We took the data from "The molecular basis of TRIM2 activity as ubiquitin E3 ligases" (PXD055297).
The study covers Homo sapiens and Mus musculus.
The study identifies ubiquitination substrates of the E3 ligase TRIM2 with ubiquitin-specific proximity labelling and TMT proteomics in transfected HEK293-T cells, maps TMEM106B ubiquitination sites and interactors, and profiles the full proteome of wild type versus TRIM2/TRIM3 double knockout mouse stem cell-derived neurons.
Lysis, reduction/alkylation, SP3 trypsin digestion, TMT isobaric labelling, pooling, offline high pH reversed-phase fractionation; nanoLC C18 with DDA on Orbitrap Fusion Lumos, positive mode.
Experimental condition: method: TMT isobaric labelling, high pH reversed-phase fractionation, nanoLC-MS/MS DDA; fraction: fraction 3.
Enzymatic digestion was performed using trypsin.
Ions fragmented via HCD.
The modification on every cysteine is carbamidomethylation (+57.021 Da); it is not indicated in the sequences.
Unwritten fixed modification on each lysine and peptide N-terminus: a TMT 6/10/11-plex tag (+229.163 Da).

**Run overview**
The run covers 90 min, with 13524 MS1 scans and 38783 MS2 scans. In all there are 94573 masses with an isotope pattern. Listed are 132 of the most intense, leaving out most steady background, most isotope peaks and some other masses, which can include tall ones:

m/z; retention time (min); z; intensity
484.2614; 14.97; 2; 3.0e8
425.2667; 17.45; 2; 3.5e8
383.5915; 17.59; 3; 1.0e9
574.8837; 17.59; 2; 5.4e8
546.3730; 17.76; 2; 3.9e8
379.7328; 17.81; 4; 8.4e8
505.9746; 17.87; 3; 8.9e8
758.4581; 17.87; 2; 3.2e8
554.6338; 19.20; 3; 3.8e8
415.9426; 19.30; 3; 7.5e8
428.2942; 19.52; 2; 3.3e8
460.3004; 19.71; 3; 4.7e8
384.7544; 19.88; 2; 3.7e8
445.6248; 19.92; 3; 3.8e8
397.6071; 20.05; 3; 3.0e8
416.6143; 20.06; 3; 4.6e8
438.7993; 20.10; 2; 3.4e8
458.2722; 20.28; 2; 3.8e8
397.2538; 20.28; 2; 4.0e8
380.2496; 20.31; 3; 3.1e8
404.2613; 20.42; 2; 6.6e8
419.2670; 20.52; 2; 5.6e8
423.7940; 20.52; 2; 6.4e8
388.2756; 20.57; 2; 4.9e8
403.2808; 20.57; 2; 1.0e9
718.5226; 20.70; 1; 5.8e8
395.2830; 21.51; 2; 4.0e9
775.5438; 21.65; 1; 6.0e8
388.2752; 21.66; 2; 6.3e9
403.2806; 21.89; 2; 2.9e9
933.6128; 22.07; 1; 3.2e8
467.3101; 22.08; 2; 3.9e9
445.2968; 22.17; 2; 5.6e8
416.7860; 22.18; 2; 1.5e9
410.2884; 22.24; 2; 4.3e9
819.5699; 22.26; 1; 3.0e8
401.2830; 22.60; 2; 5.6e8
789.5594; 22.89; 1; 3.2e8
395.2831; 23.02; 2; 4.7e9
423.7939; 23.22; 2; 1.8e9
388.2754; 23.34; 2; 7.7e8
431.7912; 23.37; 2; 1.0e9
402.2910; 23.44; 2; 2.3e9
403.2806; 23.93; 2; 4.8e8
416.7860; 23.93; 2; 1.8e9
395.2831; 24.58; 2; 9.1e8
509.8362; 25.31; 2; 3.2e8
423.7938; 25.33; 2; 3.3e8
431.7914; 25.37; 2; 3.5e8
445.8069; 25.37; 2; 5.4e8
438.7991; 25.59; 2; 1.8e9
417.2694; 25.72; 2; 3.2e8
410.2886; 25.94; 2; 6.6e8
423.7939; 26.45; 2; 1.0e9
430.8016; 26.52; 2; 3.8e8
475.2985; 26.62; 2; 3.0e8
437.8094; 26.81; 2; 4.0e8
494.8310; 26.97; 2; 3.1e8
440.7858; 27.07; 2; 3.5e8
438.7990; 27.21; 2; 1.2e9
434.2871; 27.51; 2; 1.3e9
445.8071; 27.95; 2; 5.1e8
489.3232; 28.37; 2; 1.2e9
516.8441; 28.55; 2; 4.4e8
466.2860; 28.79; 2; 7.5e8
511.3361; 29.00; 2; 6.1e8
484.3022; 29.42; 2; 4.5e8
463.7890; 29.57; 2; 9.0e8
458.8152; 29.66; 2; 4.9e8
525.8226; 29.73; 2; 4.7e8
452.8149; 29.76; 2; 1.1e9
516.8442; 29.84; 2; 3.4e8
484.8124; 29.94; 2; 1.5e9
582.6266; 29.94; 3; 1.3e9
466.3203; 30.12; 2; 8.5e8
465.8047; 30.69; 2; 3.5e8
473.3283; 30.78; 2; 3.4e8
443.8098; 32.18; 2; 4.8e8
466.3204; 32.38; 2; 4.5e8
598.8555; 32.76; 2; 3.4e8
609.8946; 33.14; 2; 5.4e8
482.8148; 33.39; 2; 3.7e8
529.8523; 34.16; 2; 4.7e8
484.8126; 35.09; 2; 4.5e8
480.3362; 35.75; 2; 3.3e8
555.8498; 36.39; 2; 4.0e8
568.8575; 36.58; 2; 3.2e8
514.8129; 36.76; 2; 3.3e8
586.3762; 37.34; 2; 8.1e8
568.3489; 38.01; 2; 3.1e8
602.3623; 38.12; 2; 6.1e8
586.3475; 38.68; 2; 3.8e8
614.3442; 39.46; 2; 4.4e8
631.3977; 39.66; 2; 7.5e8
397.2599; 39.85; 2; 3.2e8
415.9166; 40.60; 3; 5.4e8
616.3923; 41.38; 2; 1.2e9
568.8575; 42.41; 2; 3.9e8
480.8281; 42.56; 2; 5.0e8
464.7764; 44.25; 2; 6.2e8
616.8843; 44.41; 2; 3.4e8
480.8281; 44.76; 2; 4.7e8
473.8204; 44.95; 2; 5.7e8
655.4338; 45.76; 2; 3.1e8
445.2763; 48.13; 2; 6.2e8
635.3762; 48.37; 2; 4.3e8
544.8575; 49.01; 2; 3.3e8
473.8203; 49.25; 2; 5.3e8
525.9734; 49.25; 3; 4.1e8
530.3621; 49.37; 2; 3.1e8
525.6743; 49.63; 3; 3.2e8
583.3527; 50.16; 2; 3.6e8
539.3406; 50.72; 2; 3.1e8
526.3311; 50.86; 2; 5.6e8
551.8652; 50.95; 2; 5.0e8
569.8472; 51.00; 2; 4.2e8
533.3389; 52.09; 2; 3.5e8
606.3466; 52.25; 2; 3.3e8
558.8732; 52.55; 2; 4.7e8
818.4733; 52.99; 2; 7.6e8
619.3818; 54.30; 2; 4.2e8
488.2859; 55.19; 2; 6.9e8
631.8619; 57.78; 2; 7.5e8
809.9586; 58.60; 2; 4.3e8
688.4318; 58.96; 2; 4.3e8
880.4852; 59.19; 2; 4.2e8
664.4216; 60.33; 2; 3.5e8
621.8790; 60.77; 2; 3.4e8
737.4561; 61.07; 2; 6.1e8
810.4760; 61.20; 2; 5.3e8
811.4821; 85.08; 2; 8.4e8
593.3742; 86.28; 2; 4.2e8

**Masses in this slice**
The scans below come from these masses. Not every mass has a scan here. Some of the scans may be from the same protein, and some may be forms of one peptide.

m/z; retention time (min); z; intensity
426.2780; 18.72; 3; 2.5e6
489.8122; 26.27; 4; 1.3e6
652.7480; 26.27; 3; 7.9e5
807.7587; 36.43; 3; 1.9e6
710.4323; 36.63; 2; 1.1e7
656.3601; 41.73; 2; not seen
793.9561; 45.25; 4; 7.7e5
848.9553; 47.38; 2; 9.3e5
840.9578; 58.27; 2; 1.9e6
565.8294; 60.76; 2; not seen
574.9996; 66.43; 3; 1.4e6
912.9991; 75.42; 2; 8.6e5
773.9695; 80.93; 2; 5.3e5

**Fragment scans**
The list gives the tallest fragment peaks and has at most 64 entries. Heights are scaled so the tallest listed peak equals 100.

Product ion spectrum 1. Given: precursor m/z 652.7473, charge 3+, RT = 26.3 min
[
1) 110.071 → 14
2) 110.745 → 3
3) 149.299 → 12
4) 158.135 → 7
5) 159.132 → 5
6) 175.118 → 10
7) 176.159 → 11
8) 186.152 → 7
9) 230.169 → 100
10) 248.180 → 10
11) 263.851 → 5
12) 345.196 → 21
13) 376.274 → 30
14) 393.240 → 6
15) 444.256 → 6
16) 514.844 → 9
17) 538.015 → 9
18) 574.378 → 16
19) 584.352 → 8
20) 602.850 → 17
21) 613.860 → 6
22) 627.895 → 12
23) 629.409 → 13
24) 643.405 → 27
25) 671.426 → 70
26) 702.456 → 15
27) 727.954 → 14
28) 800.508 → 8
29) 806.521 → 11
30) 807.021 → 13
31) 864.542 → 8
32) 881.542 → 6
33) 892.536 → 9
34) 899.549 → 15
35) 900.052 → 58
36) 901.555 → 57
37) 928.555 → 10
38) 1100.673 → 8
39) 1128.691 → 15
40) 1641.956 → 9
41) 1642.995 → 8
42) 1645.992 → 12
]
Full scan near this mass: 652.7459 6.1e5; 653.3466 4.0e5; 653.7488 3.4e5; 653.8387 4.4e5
What it could be:
* DKPEKPPTK - near certain
Protein: Calpastatin (Cast, P51125)
Peak identities: cleaved tag at 230.169, y4 at 671.426, y1 at 376.274, b5^2 at 643.405, b1 at 345.196, y3 at 574.378, b2 at 702.456, y8^2 isotope at 807.021, y7^2 at 627.895, y8^2 at 806.521, b4 at 928.555, y8^3 at 538.015, y5^2 at 514.844

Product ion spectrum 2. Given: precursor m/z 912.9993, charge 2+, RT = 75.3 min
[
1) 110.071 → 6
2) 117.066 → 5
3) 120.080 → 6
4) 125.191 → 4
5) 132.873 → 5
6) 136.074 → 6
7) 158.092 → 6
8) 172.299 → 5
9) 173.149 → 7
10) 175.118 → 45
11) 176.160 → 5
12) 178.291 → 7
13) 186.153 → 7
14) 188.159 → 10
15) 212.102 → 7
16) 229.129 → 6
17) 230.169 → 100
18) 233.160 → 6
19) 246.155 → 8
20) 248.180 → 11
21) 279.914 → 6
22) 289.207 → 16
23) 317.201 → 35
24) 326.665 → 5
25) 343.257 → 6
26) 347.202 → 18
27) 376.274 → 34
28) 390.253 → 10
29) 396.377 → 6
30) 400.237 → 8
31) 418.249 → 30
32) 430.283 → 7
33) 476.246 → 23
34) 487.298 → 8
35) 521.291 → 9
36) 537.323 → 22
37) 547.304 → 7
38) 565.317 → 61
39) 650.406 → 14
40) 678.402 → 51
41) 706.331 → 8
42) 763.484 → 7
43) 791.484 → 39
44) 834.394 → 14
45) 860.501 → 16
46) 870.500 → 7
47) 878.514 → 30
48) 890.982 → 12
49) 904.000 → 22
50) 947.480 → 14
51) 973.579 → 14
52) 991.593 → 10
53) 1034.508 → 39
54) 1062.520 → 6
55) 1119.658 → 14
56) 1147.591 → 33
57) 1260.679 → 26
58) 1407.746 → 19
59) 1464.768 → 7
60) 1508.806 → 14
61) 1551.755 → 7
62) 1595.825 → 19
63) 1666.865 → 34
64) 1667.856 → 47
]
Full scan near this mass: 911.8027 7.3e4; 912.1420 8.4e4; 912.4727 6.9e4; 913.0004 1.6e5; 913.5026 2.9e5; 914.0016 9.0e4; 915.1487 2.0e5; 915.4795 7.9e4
What it could be:
* STFLLSLQTEETAR - near certain
Protein: Inactive glycosyltransferase 25 family member 3 (Cercam, A3KGW5)
Peak identities: cleaved tag at 230.169, b3 at 565.317, b4 at 678.402, y1 at 175.118, b5 at 791.484, y9 at 1034.508, b1 at 317.201, y10 at 1147.591, b6 at 878.514, b2 at 418.249, y11 at 1260.679, y4 at 476.246, precursor-H2O^2 at 904.000, a3 at 537.323, y12 at 1407.746, y3 at 347.202, a1 at 289.207, b6-H2O at 860.501, y7 at 834.394, b8 at 1119.658, y13 at 1508.806, y8 at 947.480, a4 at 650.406, a2 at 390.253, b7 at 991.593, y6 at 706.331, y2 at 246.155, b2-H2O at 400.237, b3-H2O at 547.304, y1-NH3 at 158.092, imm. F at 120.080, y2-NH3 at 229.129

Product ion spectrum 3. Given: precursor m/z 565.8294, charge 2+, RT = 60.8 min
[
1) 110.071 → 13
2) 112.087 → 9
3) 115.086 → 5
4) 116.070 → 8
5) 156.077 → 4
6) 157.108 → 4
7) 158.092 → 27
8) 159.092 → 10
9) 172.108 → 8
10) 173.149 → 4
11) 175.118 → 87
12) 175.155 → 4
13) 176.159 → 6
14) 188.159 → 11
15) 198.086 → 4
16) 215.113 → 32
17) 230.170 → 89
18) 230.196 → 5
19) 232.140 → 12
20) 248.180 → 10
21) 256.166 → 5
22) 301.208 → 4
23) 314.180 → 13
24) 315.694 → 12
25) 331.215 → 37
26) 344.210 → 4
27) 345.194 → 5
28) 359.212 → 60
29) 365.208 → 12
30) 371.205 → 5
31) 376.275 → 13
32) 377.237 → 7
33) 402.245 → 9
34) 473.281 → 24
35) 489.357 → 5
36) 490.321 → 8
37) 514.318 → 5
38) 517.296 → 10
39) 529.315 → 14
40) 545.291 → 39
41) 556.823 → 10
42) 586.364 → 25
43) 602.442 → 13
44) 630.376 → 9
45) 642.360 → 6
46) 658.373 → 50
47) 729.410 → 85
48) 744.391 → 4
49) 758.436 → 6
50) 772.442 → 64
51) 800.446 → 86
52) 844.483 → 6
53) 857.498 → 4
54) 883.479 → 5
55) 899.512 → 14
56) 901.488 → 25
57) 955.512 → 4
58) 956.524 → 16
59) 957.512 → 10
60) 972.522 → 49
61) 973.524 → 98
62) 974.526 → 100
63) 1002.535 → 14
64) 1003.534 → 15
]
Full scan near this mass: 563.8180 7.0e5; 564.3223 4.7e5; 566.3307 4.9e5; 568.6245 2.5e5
What it could be:
* EWLAAVGR - near certain
Protein: Inactive glycosyltransferase 25 family member 3 (Cercam, A3KGW5)
Peak identities: cleaved tag at 230.170, y1 at 175.118, b5 at 800.446, b4 at 729.410, y7 at 772.442, b1 at 359.212, b3 at 658.373, b2 at 545.291, y2-NH3 at 215.113, y1-NH3 at 158.092, y6 at 586.364, y5 at 473.281, b6 at 899.512, y3-NH3 at 314.180, y2 at 232.140, precursor-H2O^2 at 556.823, a2 at 517.296, imm. W at 159.092, y4 at 402.245, imm. R-NH3 at 112.087, a3 at 630.376, int LAA at 256.166, int WLA at 371.205, y1-H2O at 157.108

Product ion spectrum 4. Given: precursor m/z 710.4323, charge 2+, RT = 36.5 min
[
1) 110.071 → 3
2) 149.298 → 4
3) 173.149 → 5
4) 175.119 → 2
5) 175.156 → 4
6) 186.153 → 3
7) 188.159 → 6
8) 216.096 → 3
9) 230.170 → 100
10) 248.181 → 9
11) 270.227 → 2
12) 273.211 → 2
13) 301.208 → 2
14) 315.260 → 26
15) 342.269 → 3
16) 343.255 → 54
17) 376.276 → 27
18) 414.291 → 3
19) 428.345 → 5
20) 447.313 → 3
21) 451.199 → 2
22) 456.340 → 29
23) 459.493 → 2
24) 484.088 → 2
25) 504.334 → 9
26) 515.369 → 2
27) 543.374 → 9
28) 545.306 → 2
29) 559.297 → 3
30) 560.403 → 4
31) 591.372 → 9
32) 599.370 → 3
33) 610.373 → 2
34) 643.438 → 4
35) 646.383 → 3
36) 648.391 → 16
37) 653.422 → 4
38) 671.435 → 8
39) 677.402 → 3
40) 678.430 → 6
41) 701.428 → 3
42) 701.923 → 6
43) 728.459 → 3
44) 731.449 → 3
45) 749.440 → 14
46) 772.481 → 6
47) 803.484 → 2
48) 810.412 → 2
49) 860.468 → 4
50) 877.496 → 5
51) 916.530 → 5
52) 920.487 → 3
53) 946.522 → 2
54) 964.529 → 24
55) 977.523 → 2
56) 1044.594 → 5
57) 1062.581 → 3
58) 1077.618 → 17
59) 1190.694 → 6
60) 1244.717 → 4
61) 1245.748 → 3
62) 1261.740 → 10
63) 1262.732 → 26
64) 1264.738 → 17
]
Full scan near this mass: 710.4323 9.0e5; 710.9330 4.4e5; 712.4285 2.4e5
What it could be:
* LISQTGSQK - near certain
Protein: Inactive glycosyltransferase 25 family member 3 (Cercam, A3KGW5)
Peak identities: cleaved tag at 230.170, b1 at 343.255, b2 at 456.340, y1 at 376.276, a1 at 315.260, y7 at 964.529, y8 at 1077.618, y4 at 648.391, y5 at 749.440, y3 at 591.372, y2 at 504.334, b3 at 543.374, b4 at 671.435, precursor-NH3^2 at 701.923, b5 at 772.481, y6 at 877.496, a2 at 428.345, b8 at 1044.594, b7 at 916.530, a4 at 643.438, b4-H2O at 653.422, y6-NH3 at 860.468, precursor-H2O^2 at 701.428, a3 at 515.369, y7-H2O at 946.522

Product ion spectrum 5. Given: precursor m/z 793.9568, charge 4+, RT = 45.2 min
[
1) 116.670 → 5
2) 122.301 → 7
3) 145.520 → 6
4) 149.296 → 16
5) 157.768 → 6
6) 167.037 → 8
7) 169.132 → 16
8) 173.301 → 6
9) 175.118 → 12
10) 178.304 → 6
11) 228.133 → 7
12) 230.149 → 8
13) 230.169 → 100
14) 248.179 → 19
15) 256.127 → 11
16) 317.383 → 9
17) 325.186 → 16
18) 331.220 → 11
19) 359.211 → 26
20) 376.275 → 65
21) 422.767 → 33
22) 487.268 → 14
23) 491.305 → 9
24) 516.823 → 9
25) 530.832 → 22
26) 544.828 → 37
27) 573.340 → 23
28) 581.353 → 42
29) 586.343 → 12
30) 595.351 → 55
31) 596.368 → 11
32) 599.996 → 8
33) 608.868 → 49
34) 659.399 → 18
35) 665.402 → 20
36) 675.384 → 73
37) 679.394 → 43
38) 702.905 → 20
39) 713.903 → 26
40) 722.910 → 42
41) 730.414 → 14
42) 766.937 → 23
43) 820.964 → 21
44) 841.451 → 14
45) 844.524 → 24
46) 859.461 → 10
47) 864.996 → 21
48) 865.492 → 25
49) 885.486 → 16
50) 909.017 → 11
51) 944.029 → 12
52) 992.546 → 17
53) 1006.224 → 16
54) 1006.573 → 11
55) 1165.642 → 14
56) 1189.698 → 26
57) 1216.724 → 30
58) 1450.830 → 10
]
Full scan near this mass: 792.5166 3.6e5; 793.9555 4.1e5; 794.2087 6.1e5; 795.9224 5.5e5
What it could be:
* EQKPFTPASPVQSTPSKPSDK - near certain
Protein: Calpastatin (Cast, P51125)
Peak identities: cleaved tag at 230.169, y4 at 675.384, y1 at 376.275, b6^2 at 595.351, y7^2 at 608.868, b8^2 at 679.394, b9^2 at 722.910, b5^2 at 544.828, b3^2 at 422.767, y7 at 1216.724, b9-H2O^2 at 713.903, b6 at 1189.698, b1 at 359.211, y12^2 isotope at 865.492, b3 at 844.524, y10^2 at 766.937, b11^2 at 820.964, y12^2 at 864.996, y9^2 at 702.905, y15^2 at 992.546, int PVQ at 325.186, b2 at 487.268, y14^2 at 944.029, b6-H2O^2 at 586.343, int PAS at 256.127, a1 at 331.220, y5^2 at 516.823, y2 at 491.305, int VQ at 228.133

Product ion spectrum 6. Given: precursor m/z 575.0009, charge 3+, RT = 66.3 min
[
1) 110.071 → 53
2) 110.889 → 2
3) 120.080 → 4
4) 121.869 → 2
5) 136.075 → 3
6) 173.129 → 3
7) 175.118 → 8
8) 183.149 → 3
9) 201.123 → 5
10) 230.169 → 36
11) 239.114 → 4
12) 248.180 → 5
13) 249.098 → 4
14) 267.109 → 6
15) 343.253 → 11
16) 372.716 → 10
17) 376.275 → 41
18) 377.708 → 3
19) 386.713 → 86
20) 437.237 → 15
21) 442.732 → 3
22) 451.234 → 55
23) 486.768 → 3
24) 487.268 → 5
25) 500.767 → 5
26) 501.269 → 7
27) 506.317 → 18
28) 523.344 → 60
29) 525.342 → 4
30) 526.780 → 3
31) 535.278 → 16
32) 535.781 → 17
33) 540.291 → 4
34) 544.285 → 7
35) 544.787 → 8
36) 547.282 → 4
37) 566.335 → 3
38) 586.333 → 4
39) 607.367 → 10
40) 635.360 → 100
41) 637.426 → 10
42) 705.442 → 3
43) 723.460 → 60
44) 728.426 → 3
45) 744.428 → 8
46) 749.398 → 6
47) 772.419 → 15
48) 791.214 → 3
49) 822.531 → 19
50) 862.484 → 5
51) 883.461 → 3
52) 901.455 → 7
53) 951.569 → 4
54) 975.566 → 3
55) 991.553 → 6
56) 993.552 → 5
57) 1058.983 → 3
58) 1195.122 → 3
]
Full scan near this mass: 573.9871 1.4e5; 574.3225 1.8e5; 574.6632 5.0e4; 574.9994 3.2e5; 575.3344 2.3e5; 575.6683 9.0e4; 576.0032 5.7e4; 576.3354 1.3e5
What it could be:
* LYEHEVSLFK - near certain
Protein: CCAAT/enhancer-binding protein zeta (Cebpz, P53569)
Peak identities: b3 at 635.360, b4^2 at 386.713, y2 at 523.344, y4 at 723.460, b5^2 at 451.234, imm. H at 110.071, y1 at 376.275, cleaved tag at 230.169, y5 at 822.531, b2 at 506.317, b7-H2O^2 isotope at 535.781, b7-H2O^2 at 535.278, b4 at 772.419, b1 at 343.253, a3 at 607.367, a4 at 744.428, b7^2 isotope at 544.787, b7^2 at 544.285, b5 at 901.455, int EH at 267.109, b6^2 at 500.767, int SL at 201.123, int EH-H2O at 249.098, y6 at 951.569, imm. F at 120.080, int EH-CO at 239.114, imm. Y at 136.075, y4-H2O at 705.442, b4-H2O^2 at 377.708, int SL-CO at 173.129

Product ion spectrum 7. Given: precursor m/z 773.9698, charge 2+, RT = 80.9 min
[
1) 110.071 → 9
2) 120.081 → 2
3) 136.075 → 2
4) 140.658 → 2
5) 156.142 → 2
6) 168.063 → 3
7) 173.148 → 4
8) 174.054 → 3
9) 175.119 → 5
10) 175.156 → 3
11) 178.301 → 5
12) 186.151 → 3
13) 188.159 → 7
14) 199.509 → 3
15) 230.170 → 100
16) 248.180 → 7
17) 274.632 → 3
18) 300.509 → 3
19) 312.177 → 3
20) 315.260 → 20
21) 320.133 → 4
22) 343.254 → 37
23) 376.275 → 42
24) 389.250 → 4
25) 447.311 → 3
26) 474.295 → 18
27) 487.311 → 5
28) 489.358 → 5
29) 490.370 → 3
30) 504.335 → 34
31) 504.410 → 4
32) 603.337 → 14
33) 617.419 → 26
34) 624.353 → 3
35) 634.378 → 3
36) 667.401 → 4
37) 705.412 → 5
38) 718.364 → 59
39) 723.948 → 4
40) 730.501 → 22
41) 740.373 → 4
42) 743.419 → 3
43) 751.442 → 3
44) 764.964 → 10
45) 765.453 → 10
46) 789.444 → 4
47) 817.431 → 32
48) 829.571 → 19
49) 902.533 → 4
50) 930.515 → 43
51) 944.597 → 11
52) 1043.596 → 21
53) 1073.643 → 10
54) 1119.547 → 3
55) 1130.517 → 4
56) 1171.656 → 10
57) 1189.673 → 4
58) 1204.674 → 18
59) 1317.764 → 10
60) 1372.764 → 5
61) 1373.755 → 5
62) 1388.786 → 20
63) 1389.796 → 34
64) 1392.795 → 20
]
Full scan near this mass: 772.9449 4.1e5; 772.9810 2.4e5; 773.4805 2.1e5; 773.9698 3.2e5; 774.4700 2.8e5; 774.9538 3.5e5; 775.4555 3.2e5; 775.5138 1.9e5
What it could be:
* LMEDVLIQK - near certain
Protein: Inactive glycosyltransferase 25 family member 3 (Cercam, A3KGW5)
Peak identities: cleaved tag at 230.170, b4 at 718.364, b6 at 930.515, y1 at 376.275, b1 at 343.254, y2 at 504.335, b5 at 817.431, y3 at 617.419, y4 at 730.501, b7 at 1043.596, a1 at 315.260, y5 at 829.571, b2 at 474.295, y8 at 1204.674, b3 at 603.337, y6 at 944.597, precursor-H2O^2 at 764.964, b8 at 1171.656, precursor-NH3^2 at 765.453, y7 at 1073.643, y2-NH3 at 487.311

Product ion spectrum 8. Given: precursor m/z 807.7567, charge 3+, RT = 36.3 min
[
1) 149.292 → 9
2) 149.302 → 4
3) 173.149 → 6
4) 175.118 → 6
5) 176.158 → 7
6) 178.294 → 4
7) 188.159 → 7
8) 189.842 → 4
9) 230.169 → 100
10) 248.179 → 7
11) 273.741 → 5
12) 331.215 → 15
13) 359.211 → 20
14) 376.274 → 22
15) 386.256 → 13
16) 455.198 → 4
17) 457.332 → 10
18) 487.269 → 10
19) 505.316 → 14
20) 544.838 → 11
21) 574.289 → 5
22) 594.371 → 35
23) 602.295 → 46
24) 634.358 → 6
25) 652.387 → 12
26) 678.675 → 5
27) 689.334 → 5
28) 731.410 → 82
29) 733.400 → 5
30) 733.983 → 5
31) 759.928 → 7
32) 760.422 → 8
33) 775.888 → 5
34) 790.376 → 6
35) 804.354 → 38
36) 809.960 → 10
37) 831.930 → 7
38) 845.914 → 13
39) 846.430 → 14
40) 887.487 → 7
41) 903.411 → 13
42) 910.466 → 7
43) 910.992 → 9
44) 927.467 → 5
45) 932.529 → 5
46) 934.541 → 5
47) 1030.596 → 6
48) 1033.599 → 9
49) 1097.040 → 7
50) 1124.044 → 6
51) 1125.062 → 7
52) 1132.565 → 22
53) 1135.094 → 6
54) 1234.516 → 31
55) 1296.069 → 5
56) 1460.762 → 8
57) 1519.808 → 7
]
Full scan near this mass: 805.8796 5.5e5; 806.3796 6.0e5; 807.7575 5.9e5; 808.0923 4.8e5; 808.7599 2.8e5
What it could be:
* EQDSDVSEDVKPEEK - near certain
Protein: SWI/SNF complex subunit SMARCC1 (Smarcc1, P97496)
Peak identities: cleaved tag at 230.169, y4 at 731.410, b3 at 602.295, b5 at 804.354, y6^2 at 594.371, b9 at 1234.516, y1 at 376.274, b1 at 359.211, a1 at 331.215, y2 at 505.316, y5^2 at 544.838, b2 at 487.269, int VK at 457.332, y9^2 at 759.928, y3 at 634.358, b4 at 689.334

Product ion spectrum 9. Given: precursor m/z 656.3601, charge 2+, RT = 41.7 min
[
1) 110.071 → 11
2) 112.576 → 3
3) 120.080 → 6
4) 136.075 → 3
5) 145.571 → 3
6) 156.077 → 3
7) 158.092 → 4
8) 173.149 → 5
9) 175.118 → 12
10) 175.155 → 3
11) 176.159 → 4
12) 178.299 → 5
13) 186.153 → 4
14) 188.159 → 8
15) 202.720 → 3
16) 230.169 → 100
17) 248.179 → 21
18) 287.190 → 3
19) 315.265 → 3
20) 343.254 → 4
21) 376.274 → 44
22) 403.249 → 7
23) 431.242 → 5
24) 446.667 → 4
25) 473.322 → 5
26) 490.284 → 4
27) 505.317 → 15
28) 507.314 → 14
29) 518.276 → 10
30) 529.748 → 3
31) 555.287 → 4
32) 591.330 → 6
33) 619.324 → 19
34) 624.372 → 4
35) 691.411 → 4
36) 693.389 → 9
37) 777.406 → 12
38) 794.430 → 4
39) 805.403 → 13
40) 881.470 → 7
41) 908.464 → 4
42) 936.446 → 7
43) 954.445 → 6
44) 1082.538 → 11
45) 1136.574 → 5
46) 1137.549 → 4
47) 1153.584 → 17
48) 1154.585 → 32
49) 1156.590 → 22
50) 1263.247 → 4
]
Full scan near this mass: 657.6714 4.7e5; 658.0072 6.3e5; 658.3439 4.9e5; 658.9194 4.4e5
What it could be:
* GGSSTWMK - near certain
Protein: CCAAT/enhancer-binding protein zeta (Cebpz, P53569)
Peak identities: cleaved tag at 230.169, y1 at 376.274, b5 at 619.324, y2 at 507.314, b6 at 805.403, y4-NH3 at 777.406, b4 at 518.276, y3 at 693.389, y5 at 881.470, b7 at 936.446, a3 at 403.249, a5 at 591.330, b3 at 431.242, y4 at 794.430, y2-NH3 at 490.284, b1 at 287.190

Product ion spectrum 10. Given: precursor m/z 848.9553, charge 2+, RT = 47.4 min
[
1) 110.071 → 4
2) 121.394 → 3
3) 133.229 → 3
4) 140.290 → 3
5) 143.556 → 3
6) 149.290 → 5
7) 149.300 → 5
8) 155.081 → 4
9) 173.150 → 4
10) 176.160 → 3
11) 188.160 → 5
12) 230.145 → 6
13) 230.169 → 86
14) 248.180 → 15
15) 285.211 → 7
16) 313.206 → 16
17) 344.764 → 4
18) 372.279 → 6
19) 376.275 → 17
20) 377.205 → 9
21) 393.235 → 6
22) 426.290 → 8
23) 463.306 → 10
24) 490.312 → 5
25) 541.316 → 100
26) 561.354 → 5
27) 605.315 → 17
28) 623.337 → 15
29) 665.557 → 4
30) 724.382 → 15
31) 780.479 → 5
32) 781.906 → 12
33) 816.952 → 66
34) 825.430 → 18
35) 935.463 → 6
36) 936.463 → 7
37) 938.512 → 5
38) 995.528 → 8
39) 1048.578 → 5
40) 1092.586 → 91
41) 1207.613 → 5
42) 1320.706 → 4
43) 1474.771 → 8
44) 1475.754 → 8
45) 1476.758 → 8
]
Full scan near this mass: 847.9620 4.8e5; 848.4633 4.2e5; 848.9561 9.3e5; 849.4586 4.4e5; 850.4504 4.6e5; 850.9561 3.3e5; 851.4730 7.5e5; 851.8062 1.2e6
What it could be:
* M(ox)LDPGLTTCSK - near certain
Protein: CCAAT/enhancer-binding protein zeta (Cebpz, P53569)
Peak identities: b3-CH4SO at 541.316, y8 at 1092.586, cleaved tag at 230.169, precursor-CH4SO^2 at 816.952, y5 at 825.430, b3 at 605.315, y1 at 376.275, y3 at 623.337, y4 at 724.382, y2 at 463.306, b1 at 377.205, b2-CH4SO at 426.290, y7 at 995.528, y9 at 1207.613, y6 at 938.512, y10 at 1320.706

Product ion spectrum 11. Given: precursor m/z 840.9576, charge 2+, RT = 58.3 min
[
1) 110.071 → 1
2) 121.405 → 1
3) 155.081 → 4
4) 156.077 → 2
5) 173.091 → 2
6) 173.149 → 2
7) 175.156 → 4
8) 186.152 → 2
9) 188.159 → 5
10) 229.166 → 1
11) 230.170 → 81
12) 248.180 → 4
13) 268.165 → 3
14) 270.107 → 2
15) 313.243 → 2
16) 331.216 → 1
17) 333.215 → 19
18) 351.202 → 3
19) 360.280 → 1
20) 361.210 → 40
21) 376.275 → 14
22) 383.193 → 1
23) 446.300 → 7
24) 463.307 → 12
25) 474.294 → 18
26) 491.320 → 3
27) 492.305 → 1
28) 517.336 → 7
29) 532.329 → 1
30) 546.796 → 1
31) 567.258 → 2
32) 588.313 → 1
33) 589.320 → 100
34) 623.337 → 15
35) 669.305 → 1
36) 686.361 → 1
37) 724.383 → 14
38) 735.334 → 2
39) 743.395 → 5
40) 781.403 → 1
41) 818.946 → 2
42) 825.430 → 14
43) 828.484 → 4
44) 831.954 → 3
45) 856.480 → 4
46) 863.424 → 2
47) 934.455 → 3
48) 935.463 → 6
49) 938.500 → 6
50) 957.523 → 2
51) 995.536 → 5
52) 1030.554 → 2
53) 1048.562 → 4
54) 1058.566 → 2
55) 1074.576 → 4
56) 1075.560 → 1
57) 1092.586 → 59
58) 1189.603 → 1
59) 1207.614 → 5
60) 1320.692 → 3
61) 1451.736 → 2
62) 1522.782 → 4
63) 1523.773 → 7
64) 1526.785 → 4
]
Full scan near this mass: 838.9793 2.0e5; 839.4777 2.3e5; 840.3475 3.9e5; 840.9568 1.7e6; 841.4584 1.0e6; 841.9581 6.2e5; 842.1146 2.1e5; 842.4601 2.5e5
Compared with scan 10, this peptide measures about 16.00 Da lighter. Shared peaks include scan 10's y2, y3, y4, y5, y7, y8, y9 and y10. Shifted by that mass: scan 10's b1 to 361.210, b3 to 589.320.
What it could be:
* MLDPGLTTCSK - near certain
Protein: CCAAT/enhancer-binding protein zeta (Cebpz, P53569)
Peak identities: b3 at 589.320, cleaved tag at 230.170, y8 at 1092.586, b1 at 361.210, a1 at 333.215, b2 at 474.294, y3 at 623.337, y4 at 724.383, y5 at 825.430, y1 at 376.275, y2 at 463.307, a2 at 446.300, b5 at 743.395, y7 at 995.536, y9 at 1207.614, b6 at 856.480, a6 at 828.484, int PG at 155.081, y8-H2O at 1074.576, int PGL at 268.165, y10 at 1320.692, precursor-H2O^2 at 831.954, b7 at 957.523, int DPG at 270.107, b8 at 1058.566, y8^2 at 546.796, y9-H2O at 1189.603, int LDPG at 383.193, y8-NH3 at 1075.560

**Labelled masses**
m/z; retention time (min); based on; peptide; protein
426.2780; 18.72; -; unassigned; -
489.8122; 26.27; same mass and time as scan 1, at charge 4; DKPEKPPTK; Cast
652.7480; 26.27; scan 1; DKPEKPPTK; Cast
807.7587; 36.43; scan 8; EQDSDVSEDVKPEEK; Smarcc1
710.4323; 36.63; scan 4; LISQTGSQK; Cercam
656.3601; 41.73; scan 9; GGSSTWMK; Cebpz
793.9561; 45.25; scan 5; EQKPFTPASPVQSTPSKPSDK; Cast
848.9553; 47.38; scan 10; M(ox)LDPGLTTCSK; Cebpz
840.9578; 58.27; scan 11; MLDPGLTTCSK; Cebpz
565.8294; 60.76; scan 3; EWLAAVGR; Cercam
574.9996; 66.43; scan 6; LYEHEVSLFK; Cebpz
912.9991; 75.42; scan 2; STFLLSLQTEETAR; Cercam
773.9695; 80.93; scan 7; LMEDVLIQK; Cercam

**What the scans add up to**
- Scans 1 and 5: 2 peptides of Calpastatin (Cast, P51125). These scans cover residues 211-231 and 706-714 of its 788 residues.
- Scans 2, 3, 4 and 7: 4 peptides of Inactive glycosyltransferase 25 family member 3 (Cercam, A3KGW5). These scans cover residues 79-86, 212-225, 427-435 and 559-567 of its 592 residues.
- Scans 6, 9, 10 and 11: 3 peptides of CCAAT/enhancer-binding protein zeta (Cebpz, P53569). These scans cover residues 212-221, 229-236 and 552-562 of its 1052 residues.